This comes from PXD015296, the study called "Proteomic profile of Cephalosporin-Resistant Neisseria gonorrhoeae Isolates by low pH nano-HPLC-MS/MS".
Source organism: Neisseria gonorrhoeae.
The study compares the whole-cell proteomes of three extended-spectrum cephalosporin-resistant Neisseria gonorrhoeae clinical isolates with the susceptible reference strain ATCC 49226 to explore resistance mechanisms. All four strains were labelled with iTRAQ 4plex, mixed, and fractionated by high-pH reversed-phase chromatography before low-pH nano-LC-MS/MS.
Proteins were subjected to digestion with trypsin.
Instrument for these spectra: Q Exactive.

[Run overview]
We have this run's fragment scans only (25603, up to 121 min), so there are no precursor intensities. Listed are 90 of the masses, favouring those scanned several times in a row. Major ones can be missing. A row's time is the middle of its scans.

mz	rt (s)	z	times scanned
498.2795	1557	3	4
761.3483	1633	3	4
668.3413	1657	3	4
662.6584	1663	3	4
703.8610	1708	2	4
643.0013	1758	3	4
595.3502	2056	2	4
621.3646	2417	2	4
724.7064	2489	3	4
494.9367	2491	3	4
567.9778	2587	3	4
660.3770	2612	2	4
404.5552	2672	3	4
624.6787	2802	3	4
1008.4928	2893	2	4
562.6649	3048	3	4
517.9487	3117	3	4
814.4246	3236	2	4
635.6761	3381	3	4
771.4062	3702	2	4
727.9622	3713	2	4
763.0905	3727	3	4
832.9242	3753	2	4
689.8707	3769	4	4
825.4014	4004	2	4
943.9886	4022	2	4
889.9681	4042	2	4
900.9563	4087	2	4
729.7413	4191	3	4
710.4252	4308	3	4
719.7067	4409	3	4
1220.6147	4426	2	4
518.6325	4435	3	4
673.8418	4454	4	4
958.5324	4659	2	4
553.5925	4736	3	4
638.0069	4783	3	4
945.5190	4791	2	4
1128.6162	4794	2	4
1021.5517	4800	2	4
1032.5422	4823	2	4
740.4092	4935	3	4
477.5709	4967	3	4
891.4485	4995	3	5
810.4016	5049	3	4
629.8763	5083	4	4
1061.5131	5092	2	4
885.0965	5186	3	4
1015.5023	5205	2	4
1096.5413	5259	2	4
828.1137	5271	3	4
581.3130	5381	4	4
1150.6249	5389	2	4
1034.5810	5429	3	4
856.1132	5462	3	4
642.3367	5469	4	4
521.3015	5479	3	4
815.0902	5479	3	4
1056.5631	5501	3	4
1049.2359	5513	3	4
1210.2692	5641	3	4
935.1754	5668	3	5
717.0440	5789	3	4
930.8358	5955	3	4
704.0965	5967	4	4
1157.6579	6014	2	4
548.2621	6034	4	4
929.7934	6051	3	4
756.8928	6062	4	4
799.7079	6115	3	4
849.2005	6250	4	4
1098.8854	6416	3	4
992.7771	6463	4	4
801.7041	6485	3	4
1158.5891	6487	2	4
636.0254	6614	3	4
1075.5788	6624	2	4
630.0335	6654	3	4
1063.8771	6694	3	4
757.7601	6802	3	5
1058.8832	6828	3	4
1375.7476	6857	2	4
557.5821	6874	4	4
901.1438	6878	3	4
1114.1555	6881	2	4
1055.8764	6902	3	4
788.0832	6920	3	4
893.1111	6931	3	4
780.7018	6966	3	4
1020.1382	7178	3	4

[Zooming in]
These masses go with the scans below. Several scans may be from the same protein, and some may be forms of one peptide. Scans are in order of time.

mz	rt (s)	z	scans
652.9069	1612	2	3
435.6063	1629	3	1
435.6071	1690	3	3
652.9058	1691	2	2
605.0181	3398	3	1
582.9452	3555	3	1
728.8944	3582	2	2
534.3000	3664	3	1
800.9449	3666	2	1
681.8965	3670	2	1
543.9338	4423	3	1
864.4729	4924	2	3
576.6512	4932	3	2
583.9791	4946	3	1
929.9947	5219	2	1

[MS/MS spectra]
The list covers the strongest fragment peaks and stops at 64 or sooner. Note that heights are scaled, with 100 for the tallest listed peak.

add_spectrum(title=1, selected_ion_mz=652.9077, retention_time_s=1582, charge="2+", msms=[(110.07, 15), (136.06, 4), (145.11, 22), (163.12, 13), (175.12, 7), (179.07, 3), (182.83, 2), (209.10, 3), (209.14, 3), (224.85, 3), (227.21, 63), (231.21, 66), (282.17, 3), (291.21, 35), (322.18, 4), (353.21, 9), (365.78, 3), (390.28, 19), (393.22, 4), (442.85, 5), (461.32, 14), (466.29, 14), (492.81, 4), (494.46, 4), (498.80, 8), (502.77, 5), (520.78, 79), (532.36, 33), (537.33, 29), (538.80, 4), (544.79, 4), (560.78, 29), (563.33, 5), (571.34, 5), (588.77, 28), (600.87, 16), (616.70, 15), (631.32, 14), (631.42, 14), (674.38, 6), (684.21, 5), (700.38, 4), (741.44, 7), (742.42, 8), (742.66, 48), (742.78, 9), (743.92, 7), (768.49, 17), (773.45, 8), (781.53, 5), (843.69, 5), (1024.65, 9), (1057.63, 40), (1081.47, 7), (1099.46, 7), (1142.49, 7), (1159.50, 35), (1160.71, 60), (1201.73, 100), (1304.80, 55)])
Shortlist: {"[iTRAQ4plex]-HALAHVAAVK[iTRAQ4plex]": "very strong"}
Peak labels: imm. H 110.07, whole tag 145.11, b1 282.17, y1 291.21, internal LAH 322.18, b2 353.21, y2 390.28, internal ALAH 393.22, y3 461.32, b3 466.29, b9-H2O²⁺ 498.80, y4 532.36, b4 537.33, y5 631.42, b5 674.38, y6 768.49, b6 773.45, prec 1304.80

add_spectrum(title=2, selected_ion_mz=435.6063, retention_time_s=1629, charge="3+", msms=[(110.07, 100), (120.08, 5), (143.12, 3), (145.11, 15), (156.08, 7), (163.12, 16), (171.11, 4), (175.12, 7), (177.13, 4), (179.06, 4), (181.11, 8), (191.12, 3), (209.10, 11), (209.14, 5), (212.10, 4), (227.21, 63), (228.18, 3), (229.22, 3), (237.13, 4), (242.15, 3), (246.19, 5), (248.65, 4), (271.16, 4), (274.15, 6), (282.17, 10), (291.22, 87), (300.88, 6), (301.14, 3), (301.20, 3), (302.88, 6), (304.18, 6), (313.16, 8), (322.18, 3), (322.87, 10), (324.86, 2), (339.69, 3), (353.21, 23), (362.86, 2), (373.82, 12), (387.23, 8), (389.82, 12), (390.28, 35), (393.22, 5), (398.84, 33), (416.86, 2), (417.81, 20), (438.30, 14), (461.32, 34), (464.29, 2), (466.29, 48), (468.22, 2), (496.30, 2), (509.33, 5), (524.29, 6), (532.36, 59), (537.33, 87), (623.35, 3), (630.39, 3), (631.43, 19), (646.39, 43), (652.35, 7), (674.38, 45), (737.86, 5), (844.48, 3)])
The same neutral mass as scan 1, at another charge. The peaks in common include that scan's b3, b4, b5, y1, y2, y3, y4 and y5.
Shortlist: {"[iTRAQ4plex]-HALAHVAAVK[iTRAQ4plex]": "very strong"}
Peak labels: imm. H 110.07, internal VA-CO 143.12, whole tag 145.11, internal VA 171.11, internal AH-CO 181.11, internal AH 209.10, internal HV-CO 209.14, internal HV 237.13, internal VAA 242.15, b1 282.17, y1 291.22, b2 353.21, b6²⁺ 387.23, y2 390.28, internal ALAH 393.22, a3 438.30, y3 461.32, b3 466.29, a4 509.33, y4 532.36, b4 537.33, y5 631.43, a5 646.39, b5 674.38

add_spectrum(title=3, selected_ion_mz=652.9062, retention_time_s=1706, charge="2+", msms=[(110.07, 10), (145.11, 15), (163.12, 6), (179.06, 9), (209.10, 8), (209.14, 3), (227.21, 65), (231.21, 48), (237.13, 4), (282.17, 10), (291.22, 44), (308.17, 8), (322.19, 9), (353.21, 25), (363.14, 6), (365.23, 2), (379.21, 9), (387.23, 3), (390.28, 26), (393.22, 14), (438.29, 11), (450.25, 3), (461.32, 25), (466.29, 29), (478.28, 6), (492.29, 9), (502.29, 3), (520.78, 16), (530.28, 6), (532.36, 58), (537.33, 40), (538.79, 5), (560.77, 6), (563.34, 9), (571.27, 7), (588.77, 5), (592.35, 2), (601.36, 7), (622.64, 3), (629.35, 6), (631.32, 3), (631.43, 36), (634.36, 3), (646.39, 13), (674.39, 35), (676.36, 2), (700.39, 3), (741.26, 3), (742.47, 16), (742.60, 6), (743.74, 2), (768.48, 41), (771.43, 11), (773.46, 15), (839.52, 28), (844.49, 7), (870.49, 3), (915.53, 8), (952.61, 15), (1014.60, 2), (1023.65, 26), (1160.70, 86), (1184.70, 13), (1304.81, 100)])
Same neutral mass as scan 2, in a different charge state. The peaks in common include that scan's b4, b5, b6²⁺, y1, y2, y3, y4 and y5.
Shortlist: {"[iTRAQ4plex]-HALAHVAAVK[iTRAQ4plex]": "very strong"}
Peak labels: imm. H 110.07, whole tag 145.11, internal AH 209.10, internal HV-CO 209.14, internal HV 237.13, b1 282.17, y1 291.22, internal AHV 308.17, internal LAH 322.19, b2 353.21, internal AHVA 379.21, b6²⁺ 387.23, y2 390.28, internal ALAH 393.22, a3 438.29, y3 461.32, b3 466.29, y4 532.36, b4 537.33, y5 631.43, a5 646.39, b5 674.39, y6 768.48, b6 773.46, y7 839.52, b7 844.49, b8 915.53, y8 952.61, b9 1014.60, y9 1023.65, prec 1304.81

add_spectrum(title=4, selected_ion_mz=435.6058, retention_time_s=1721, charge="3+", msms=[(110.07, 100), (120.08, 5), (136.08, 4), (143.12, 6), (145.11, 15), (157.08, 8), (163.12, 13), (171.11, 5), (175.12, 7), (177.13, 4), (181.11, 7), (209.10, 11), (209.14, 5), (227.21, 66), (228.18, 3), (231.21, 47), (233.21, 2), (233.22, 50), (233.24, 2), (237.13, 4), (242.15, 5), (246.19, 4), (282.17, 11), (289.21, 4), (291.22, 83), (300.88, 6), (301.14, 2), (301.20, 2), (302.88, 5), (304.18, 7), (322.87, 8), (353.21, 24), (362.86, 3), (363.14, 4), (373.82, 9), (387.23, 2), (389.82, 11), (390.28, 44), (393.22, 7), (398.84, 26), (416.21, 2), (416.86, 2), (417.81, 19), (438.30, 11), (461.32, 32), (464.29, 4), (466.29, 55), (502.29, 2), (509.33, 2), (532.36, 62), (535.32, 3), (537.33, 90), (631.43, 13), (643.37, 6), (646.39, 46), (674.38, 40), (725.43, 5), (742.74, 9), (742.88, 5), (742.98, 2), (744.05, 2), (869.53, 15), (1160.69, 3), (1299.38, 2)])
The same precursor as scan 2, but 2 min later. Shared peaks include scan 2's b4, b5, b6²⁺, y1, y2, y3, y4 and y5.
Shortlist: {"[iTRAQ4plex]-HALAHVAAVK[iTRAQ4plex]": "very strong"}
Peak labels: imm. H 110.07, internal VA-CO 143.12, whole tag 145.11, internal VA 171.11, internal AH-CO 181.11, internal AH 209.10, internal HV-CO 209.14, internal HV 237.13, internal VAA 242.15, b1 282.17, y1 291.22, b2 353.21, b6²⁺ 387.23, y2 390.28, internal ALAH 393.22, a3 438.30, y3 461.32, b3 466.29, a4 509.33, y4 532.36, b4 537.33, y5 631.43, a5 646.39, b5 674.38

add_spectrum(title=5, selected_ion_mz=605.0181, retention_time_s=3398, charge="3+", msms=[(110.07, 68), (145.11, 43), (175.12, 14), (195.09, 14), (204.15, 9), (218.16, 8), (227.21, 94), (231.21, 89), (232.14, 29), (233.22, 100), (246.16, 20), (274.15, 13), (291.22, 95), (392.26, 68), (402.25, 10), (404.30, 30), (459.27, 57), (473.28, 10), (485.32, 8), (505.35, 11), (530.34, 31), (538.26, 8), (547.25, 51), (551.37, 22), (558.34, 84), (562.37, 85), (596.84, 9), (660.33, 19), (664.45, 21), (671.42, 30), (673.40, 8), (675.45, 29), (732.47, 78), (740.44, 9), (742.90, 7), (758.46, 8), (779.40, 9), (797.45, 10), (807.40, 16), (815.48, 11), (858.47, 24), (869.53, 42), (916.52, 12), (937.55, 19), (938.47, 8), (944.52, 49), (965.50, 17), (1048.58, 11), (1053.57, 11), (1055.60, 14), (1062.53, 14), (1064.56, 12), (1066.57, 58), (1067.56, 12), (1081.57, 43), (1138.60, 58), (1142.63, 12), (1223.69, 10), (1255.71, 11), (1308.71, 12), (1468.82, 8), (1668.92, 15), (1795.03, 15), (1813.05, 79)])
Shortlist: {"[iTRAQ4plex]-SLGGVISGEHGIGITK[iTRAQ4plex]": "very strong"}
Peak labels: imm. H 110.07, whole tag 145.11, internal HG 195.09, a1 204.15, b1 232.14, y1 291.22, y2 392.26, b3 402.25, b4 459.27, y3 505.35, a5 530.34, b5 558.34, y4 562.37, b6 671.42, y5 675.45, y6 732.47, b7-H2O 740.44, b8 815.48, y7 869.53, a9 916.52, b9 944.52, y9 1055.60, b10 1081.57, b11 1138.60, y10 1142.63, y11 1255.71, b13 1308.71, y14 1468.82, prec 1813.05
Probable co-eluting peptide: [iTRAQ4plex]-EGTDLFLK[iTRAQ4plex] [z=2] - y2 404.30, b4 547.25, y3 551.37, b5 660.33, y4 664.45, b6 807.40, y7 937.55

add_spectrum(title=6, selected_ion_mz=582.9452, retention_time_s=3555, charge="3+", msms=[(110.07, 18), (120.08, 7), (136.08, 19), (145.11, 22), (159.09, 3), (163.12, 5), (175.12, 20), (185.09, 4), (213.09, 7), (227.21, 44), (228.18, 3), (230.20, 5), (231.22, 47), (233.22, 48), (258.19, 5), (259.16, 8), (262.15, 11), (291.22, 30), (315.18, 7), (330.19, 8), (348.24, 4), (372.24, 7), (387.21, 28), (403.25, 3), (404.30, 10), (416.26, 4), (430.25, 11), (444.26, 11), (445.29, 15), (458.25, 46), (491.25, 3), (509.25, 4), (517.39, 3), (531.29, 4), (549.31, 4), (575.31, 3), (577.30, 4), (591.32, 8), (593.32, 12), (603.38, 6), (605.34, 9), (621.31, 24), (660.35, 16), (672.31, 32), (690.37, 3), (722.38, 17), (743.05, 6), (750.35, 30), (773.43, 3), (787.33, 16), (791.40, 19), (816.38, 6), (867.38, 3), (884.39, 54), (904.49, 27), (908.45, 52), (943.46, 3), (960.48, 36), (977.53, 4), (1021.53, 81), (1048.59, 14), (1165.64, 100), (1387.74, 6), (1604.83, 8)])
Shortlist: {"[iTRAQ4plex]-GGAGAYEIPDYNGYR": "very strong"}
Peak labels: imm. Y 136.08, whole tag 145.11, y1 175.12, b2 259.16, b3 330.19, b4 387.21, a5 430.25, b5 458.25, y4 509.25, a6 593.32, b6 621.31, y5 672.31, b7 750.35, y6 787.33, y7 884.39, b9 960.48

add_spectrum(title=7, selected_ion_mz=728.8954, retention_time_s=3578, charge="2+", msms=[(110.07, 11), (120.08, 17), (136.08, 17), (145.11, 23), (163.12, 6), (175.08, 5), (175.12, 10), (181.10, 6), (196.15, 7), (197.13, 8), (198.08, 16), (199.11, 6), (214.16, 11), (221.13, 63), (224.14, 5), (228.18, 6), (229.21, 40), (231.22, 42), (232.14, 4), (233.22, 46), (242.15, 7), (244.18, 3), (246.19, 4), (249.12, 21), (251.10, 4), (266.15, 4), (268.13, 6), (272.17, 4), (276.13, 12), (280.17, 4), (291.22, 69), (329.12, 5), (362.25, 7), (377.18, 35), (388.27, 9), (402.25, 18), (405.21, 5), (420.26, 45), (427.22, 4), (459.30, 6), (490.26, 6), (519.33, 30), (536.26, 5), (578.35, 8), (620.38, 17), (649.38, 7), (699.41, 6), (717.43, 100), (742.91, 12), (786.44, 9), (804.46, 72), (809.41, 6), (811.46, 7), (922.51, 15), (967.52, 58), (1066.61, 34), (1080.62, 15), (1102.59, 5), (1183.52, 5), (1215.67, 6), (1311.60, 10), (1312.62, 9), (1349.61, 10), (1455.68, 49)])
Shortlist: {"TFQLYSPTVEK[iTRAQ4plex]": "very strong"}
Peak labels: imm. F 120.08, imm. Y 136.08, whole tag 145.11, internal PT-H2O 181.10, internal PT 199.11, internal QL-CO 214.16, a2 221.13, internal QL 242.15, b2 249.12, internal YS 251.10, internal FQ 276.13, y1 291.22, b3 377.18, y2-H2O 402.25, internal QLY 405.21, y2 420.26, b4 490.26, y3 519.33, y4 620.38, y5-H2O 699.41, y5 717.43, y6 804.46, y7 967.52

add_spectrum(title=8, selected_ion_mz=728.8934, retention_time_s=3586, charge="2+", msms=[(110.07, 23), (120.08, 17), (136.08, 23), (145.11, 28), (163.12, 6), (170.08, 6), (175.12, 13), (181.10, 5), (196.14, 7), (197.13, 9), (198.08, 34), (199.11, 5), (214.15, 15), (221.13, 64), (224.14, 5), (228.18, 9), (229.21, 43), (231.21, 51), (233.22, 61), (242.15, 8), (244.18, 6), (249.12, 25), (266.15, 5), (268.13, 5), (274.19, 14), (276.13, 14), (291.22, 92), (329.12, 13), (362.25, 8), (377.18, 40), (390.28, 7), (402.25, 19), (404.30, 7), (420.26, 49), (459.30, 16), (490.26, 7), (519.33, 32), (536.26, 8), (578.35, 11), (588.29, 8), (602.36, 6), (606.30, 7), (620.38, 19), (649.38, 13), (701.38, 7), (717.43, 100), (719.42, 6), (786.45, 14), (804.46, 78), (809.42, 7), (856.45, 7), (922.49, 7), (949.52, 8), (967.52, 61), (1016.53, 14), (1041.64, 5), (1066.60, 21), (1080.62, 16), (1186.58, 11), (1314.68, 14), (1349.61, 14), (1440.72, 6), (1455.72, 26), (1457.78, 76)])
The same precursor as scan 7 and at about the same time. Recurring here: scan 7's b4, y1, y2, y3, y4, y5, y6 and y7.
Shortlist: {"TFQLYSPTVEK[iTRAQ4plex]": "very strong"}
Peak labels: imm. F 120.08, imm. Y 136.08, whole tag 145.11, internal PT-H2O 181.10, internal PT 199.11, internal QL-CO 214.15, a2 221.13, internal QL 242.15, b2 249.12, y1-NH3 274.19, internal FQ 276.13, y1 291.22, b3 377.18, y2-H2O 402.25, y2 420.26, b4 490.26, y3 519.33, y4-H2O 602.36, y4 620.38, y5 717.43, y6-H2O 786.45, y6 804.46, y7-H2O 949.52, y7 967.52

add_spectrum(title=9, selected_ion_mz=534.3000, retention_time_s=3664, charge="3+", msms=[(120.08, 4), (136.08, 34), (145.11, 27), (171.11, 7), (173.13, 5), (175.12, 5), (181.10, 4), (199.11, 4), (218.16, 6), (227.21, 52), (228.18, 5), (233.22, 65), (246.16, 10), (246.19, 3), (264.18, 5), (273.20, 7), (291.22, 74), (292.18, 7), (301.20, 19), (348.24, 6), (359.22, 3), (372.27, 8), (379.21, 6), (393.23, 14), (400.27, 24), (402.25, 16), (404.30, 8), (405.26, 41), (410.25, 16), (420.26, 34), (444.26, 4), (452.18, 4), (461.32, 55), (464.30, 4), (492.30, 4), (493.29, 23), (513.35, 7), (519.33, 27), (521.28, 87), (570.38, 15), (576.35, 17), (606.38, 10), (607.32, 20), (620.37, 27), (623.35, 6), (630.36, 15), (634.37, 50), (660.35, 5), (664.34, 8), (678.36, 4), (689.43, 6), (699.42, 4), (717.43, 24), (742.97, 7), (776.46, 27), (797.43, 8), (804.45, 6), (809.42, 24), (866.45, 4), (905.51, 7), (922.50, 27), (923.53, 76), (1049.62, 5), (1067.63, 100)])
Compared with scan 7, the neutral mass is about 144.10 Da heavier. Shared peaks include that scan's y1, y2, y3, y4, y5 and y6. Shifted by that mass: scan 7's b2 to 393.23, b3 to 521.28, b4 to 634.37.
Shortlist: {"[iTRAQ4plex]-TFQLYSPTVEK[iTRAQ4plex]": "very strong"}
Peak labels: imm. F 120.08, imm. Y 136.08, whole tag 145.11, a1 218.16, b1 246.16, y1-H2O 273.20, y1 291.22, y5²⁺ 359.22, b2 393.23, y2-H2O 402.25, y2 420.26, a3 493.29, y3 519.33, b3 521.28, a4 606.38, y4 620.37, b4 634.37, y5-H2O 699.42, y5 717.43, b5 797.43, y6 804.45, b6-H2O 866.45
Probable co-eluting peptide: [iTRAQ4plex]-FSLDGLK[iTRAQ4plex] [z=2] - b2 379.21, y2 404.30, y3 461.32, b3 492.30, y4 576.35, b5 664.34, y5 689.43, y6 776.46

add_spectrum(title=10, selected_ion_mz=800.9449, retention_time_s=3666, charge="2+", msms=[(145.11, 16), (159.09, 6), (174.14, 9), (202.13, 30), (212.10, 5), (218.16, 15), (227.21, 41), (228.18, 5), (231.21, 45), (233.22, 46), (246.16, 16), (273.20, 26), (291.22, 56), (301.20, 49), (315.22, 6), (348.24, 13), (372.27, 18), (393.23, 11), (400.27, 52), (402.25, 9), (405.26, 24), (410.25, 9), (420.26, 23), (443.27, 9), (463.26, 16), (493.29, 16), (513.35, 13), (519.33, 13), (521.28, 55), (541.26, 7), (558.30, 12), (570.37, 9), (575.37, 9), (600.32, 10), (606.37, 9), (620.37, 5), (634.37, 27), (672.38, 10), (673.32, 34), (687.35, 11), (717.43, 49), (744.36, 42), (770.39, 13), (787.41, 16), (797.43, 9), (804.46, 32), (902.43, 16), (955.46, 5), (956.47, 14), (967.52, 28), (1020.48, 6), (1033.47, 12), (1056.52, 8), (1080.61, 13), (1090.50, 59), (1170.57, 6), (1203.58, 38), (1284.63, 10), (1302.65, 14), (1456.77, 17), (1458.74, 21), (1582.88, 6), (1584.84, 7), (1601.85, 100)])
Same neutral mass as scan 9, at another charge and at about the same time. The peaks in common include scan 9's b4, b5, y1, y2, y3, y4, y5 and y6.
Shortlist: {"[iTRAQ4plex]-TFQLYSPTVEK[iTRAQ4plex]": "very strong"}
Peak labels: whole tag 145.11, a1 218.16, b1 246.16, y1-H2O 273.20, y1 291.22, b2 393.23, y2-H2O 402.25, y2 420.26, a3 493.29, y3 519.33, b3 521.28, a4 606.37, y4 620.37, b4 634.37, y5 717.43, b5 797.43, y6 804.46, y7 967.52, y8 1080.61
Probable co-eluting peptide: [iTRAQ4plex]-GIQDDAPNTLDVWM[Oxidation]SHGDK[iTRAQ4plex] [z=3] - b2 315.22, b3 443.27, y3 463.26, b4 558.30, y4 600.32, b5 673.32, y5 687.35, b6 744.36, b8 955.46, b11 1284.63

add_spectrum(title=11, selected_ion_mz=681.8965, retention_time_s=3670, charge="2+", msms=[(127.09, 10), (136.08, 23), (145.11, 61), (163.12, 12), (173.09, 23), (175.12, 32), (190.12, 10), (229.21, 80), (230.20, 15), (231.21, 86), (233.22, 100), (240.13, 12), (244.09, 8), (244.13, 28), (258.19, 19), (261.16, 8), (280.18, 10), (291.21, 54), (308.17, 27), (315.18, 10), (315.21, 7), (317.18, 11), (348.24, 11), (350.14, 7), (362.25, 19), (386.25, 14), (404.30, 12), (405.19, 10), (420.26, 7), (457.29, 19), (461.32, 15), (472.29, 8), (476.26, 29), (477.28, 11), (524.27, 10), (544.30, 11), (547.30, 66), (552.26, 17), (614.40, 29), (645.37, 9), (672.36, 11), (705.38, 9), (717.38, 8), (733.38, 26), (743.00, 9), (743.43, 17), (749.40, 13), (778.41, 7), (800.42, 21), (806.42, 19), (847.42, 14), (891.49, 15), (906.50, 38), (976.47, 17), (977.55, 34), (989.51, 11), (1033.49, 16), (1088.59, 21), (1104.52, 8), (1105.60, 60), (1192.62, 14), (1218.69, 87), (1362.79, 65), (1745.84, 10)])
Shortlist: {"[iTRAQ4plex]-LQAYEGVVIAR": "very strong"}
Peak labels: imm. Y 136.08, whole tag 145.11, y1 175.12, a1 230.20, b1 258.19, internal YEG 350.14, b2 386.25, b3 457.29, y10-H2O²⁺ 544.30, y6 614.40, b5 749.40, b6 806.42, y8 906.50, y9 977.55, y10 1105.60, prec 1362.79

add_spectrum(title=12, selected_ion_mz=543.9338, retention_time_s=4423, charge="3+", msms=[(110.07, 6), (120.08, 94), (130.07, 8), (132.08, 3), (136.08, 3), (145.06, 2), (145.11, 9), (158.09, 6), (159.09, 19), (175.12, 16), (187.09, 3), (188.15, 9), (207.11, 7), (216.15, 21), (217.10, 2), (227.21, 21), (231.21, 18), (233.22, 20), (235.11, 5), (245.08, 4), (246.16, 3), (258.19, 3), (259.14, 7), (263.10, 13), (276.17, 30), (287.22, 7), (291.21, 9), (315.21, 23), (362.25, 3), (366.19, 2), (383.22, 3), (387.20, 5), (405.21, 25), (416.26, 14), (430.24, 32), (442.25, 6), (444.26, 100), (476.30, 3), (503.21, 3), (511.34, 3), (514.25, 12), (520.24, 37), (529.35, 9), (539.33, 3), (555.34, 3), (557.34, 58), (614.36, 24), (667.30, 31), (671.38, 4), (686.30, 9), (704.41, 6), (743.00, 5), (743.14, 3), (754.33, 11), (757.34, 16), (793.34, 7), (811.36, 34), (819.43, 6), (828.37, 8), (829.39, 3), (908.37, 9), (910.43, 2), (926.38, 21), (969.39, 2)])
Shortlist: {"[iTRAQ4plex]-AVELFDGSFDETR": "very strong"}
Peak labels: imm. F 120.08, internal GS 145.06, whole tag 145.11, y1-NH3 158.09, y1 175.12, a1 188.15, internal SF-CO 207.11, b1 216.15, internal SF-H2O 217.10, internal SF 235.11, internal DE 245.08, y2-NH3 259.14, internal FD 263.10, y2 276.17, a2 287.22, b2 315.21, y3-H2O 387.20, y3 405.21, a3 416.26, b3 444.26, y4-NH3 503.21, y4 520.24, a4 529.35, b4-H2O 539.33, b4 557.34, y5 667.30, b5 704.41, y6 754.33, y7-H2O 793.34, y7 811.36, b6 819.43, y8-H2O 908.37, y8 926.38

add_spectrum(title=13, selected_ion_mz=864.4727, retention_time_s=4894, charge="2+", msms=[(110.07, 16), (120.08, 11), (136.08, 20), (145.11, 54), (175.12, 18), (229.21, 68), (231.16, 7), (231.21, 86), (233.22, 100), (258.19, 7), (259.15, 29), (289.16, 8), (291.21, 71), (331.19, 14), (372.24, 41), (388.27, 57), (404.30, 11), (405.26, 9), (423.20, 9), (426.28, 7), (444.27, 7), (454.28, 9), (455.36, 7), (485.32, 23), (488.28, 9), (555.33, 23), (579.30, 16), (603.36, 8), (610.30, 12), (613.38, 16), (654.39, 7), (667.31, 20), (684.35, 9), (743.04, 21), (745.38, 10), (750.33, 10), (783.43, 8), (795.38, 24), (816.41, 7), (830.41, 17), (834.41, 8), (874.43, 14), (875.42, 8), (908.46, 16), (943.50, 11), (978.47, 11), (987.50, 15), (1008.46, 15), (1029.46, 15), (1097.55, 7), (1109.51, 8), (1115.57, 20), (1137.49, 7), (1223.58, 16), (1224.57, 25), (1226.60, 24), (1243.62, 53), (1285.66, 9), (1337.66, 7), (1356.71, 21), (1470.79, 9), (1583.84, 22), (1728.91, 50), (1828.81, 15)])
Shortlist: {"[iTRAQ4plex]-NLIQQLEQEEIAR": "very strong"}
Peak labels: whole tag 145.11, y1 175.12, a1 231.16, b1 259.15, b2 372.24, b3 485.32, y4 488.28, b4 613.38, y6 745.38, y7 874.43, y8 987.50, y9-H2O 1097.55, y9 1115.57, y10-NH3 1226.60, y10 1243.62, y11 1356.71

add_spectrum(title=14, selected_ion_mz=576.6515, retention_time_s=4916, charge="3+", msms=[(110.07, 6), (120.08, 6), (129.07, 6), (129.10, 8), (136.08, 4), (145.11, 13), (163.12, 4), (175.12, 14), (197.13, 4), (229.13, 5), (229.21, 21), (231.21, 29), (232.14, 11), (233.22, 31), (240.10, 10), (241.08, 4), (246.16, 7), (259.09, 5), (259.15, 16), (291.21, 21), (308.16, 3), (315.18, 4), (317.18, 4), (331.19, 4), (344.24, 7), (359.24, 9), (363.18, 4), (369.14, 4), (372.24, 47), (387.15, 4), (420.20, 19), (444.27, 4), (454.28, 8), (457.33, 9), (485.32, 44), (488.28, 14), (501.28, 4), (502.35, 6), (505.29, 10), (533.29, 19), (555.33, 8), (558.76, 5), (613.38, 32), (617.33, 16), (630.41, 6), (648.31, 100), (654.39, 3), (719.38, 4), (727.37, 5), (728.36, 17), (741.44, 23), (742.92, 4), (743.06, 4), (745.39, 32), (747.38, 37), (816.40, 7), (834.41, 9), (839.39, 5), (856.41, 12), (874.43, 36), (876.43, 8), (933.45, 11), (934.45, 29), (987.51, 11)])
Same neutral mass as scan 13, in a different charge state and at about the same time. Shared peaks include that scan's b2, b3, b4, y1, y4, y6, y7 and y8.
Shortlist: {"[iTRAQ4plex]-NLIQQLEQEEIAR": "very strong"}
Peak labels: whole tag 145.11, y1 175.12, y2-NH3 229.13, internal EE-H2O 241.08, y2 246.16, internal EE 259.09, b1 259.15, a2 344.24, y3 359.24, internal EQE-H2O 369.14, b2 372.24, internal EQE 387.15, a3 457.33, b3 485.32, y4 488.28, b4 613.38, y5 617.33, y6-H2O 727.37, y6-NH3 728.36, b5 741.44, y6 745.39, y7-H2O 856.41, y7 874.43, y8 987.51
Probable co-eluting peptide: [iTRAQ4plex]-SMGLDVEGVV [z=2] - b2 363.18, b3 420.20, b4 533.29, b5 648.31, b6 747.38, b7 876.43, b8 933.45

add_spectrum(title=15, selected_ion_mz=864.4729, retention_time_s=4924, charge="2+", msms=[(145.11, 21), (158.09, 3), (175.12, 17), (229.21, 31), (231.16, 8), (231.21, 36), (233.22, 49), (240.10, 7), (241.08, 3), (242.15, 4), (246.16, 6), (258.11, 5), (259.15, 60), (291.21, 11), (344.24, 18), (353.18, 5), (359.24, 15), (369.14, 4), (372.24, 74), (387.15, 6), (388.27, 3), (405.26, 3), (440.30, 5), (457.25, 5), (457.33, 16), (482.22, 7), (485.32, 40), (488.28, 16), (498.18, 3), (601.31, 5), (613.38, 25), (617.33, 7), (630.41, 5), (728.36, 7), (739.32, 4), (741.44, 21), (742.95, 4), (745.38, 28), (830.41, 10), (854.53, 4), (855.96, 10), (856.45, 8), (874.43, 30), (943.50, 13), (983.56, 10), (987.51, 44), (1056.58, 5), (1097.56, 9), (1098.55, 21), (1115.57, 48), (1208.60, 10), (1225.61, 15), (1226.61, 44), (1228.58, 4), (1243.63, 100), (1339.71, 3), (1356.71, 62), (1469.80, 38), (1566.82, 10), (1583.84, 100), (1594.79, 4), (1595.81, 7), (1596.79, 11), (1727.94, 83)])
The same precursor as scan 13. Recurring here: that scan's y1, y4, y6, y7, y8, y9, y10 and y11.
Shortlist: {"[iTRAQ4plex]-NLIQQLEQEEIAR": "very strong"}
Peak labels: whole tag 145.11, y1-NH3 158.09, y1 175.12, a1 231.16, internal EQ-H2O 240.10, internal IQ 242.15, y2 246.16, internal EQ 258.11, b1 259.15, a2 344.24, y3 359.24, internal EQE-H2O 369.14, b2 372.24, internal EQE 387.15, a3 457.33, b3 485.32, y4 488.28, b4 613.38, y5 617.33, y6-NH3 728.36, b5 741.44, y6 745.38, b6 854.53, prec-NH3²⁺ 855.96, y7 874.43, b7 983.56, y8 987.51, y9-H2O 1097.56, y9-NH3 1098.55, y9 1115.57, y10-H2O 1225.61, y10-NH3 1226.61, y10 1243.63, y11 1356.71, y12 1469.80, prec 1727.94

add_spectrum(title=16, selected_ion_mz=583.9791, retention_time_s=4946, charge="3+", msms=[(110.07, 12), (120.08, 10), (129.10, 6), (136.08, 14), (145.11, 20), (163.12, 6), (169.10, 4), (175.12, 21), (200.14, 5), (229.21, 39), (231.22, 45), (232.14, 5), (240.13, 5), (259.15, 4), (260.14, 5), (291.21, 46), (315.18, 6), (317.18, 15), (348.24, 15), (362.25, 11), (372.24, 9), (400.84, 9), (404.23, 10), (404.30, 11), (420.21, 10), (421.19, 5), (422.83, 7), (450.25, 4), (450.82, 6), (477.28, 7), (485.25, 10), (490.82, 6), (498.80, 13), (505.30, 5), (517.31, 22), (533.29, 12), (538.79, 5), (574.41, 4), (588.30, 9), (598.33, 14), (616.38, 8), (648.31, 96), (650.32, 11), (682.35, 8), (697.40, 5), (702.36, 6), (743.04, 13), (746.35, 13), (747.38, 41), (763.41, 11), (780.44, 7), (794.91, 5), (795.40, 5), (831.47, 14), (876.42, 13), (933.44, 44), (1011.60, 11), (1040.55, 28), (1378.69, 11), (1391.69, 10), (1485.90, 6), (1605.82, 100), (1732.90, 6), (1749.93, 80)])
Shortlist: unidentified

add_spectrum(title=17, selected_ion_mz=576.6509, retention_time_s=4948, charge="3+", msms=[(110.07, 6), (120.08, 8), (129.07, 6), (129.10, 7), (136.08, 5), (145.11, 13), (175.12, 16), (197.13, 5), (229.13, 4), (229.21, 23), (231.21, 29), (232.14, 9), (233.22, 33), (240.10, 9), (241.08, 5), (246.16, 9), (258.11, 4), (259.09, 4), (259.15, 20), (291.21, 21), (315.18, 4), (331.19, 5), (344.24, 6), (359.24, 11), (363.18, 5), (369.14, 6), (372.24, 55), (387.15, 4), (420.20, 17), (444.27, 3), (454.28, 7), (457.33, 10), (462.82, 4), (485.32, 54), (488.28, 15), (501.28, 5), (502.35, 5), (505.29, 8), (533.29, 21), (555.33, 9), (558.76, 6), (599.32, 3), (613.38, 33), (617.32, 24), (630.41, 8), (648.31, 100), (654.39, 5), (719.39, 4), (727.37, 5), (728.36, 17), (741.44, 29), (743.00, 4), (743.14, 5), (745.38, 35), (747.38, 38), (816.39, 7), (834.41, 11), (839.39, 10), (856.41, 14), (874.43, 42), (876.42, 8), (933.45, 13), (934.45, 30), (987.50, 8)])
Same neutral mass as scan 13, at another charge. Recurring here: that scan's b2, b3, b4, y1, y4, y6, y7 and y8.
Shortlist: {"[iTRAQ4plex]-NLIQQLEQEEIAR": "very strong"}
Peak labels: whole tag 145.11, y1 175.12, y2-NH3 229.13, internal EQ-H2O 240.10, internal EE-H2O 241.08, y2 246.16, internal EQ 258.11, internal EE 259.09, b1 259.15, a2 344.24, y3 359.24, internal EQE-H2O 369.14, b2 372.24, internal EQE 387.15, a3 457.33, b3 485.32, y4 488.28, y5-H2O 599.32, b4 613.38, y5 617.32, y6-H2O 727.37, y6-NH3 728.36, b5 741.44, y6 745.38, y7-H2O 856.41, y7 874.43, y8 987.50
Probable co-eluting peptide: [iTRAQ4plex]-SMGLDVEGVV [z=2] - b2 363.18, b3 420.20, b4 533.29, b5 648.31, b6 747.38, b7 876.42, b8 933.45

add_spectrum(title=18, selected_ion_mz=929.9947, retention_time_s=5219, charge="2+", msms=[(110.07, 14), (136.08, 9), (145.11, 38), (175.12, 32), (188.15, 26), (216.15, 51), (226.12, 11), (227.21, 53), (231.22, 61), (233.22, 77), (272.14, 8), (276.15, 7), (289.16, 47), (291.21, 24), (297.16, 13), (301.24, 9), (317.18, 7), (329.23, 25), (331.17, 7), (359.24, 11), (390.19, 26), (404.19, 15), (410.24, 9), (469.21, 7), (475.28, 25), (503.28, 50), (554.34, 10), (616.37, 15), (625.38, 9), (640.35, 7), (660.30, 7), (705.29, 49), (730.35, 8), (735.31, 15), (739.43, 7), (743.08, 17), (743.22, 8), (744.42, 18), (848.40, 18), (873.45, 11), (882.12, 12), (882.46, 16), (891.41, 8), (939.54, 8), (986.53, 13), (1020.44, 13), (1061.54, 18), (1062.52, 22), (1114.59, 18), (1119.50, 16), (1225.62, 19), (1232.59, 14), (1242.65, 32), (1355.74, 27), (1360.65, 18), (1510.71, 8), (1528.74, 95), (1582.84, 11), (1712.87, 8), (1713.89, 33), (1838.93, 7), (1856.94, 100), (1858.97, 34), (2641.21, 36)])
Compared with scan 14, this peptide measures about 131.04 Da heavier. Recurring here: scan 14's y1 and y3. Moved by the same mass: that scan's b1 to 390.19 (b2 here), b2 to 503.28 (b3 here), b3 to 616.37 (b4 here), b4 to 744.42 (b5 here).
Shortlist: {"[iTRAQ4plex]-MNLIQQLEQEEIAR": "very strong"}
Peak labels: whole tag 145.11, y1 175.12, b1 276.15, y3 359.24, b2 390.19, a3 475.28, b3 503.28, b4 616.37, b5 744.42, b9-NH3 1225.62, b9 1242.65, prec 1858.97
Probable co-eluting peptide: [iTRAQ4plex]-ALPAGALVSLDWDDNR [z=2] - y2 289.16, b2 329.23, y3 404.19, b5 554.34, b6 625.38, y5 705.29, y8 1020.44, y9 1119.50, y10 1232.59, y12 1360.65, y14 1528.74

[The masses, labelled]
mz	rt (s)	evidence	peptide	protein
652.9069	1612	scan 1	[iTRAQ4plex]-HALAHVAAVK[iTRAQ4plex]	Oxidoreductase (A0AB74EQ77)
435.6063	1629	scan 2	[iTRAQ4plex]-HALAHVAAVK[iTRAQ4plex]	Oxidoreductase (A0AB74EQ77)
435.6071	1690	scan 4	[iTRAQ4plex]-HALAHVAAVK[iTRAQ4plex]	Oxidoreductase (A0AB74EQ77)
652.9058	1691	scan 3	[iTRAQ4plex]-HALAHVAAVK[iTRAQ4plex]	Oxidoreductase (A0AB74EQ77)
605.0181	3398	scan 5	[iTRAQ4plex]-SLGGVISGEHGIGITK[iTRAQ4plex]	Oxidoreductase (A0AB74EQ77)
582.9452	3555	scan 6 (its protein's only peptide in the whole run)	[iTRAQ4plex]-GGAGAYEIPDYNGYR	Helix-turn-helix transcriptional regulator (A0AAQ1E2Q3) (rests on one peptide)
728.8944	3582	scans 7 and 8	TFQLYSPTVEK[iTRAQ4plex]	rplS
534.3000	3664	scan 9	[iTRAQ4plex]-TFQLYSPTVEK[iTRAQ4plex]	rplS
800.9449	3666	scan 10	[iTRAQ4plex]-TFQLYSPTVEK[iTRAQ4plex]	rplS
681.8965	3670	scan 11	[iTRAQ4plex]-LQAYEGVVIAR	rplS
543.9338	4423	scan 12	[iTRAQ4plex]-AVELFDGSFDETR	Oxidoreductase (A0AB74EQ77)
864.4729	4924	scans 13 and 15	[iTRAQ4plex]-NLIQQLEQEEIAR	rplS
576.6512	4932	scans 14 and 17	[iTRAQ4plex]-NLIQQLEQEEIAR	rplS
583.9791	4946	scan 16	unlabelled	-
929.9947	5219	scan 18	[iTRAQ4plex]-MNLIQQLEQEEIAR	rplS

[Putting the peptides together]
- Scans 1, 2, 3, 4, 5 and 12: 3 peptides of Oxidoreductase (ESCNG_280016, A0AB74EQ77). These scans cover residues 144-156, 620-629 and 758-773 of its 1306 residues.
- Scans 7, 8, 9, 10, 11, 13, 14, 15, 17 and 18: 4 peptides of Large ribosomal subunit protein bL19 (rplS, Q5FA60). These scans cover residues 1-14, 42-52 and 75-85 of its 121 residues.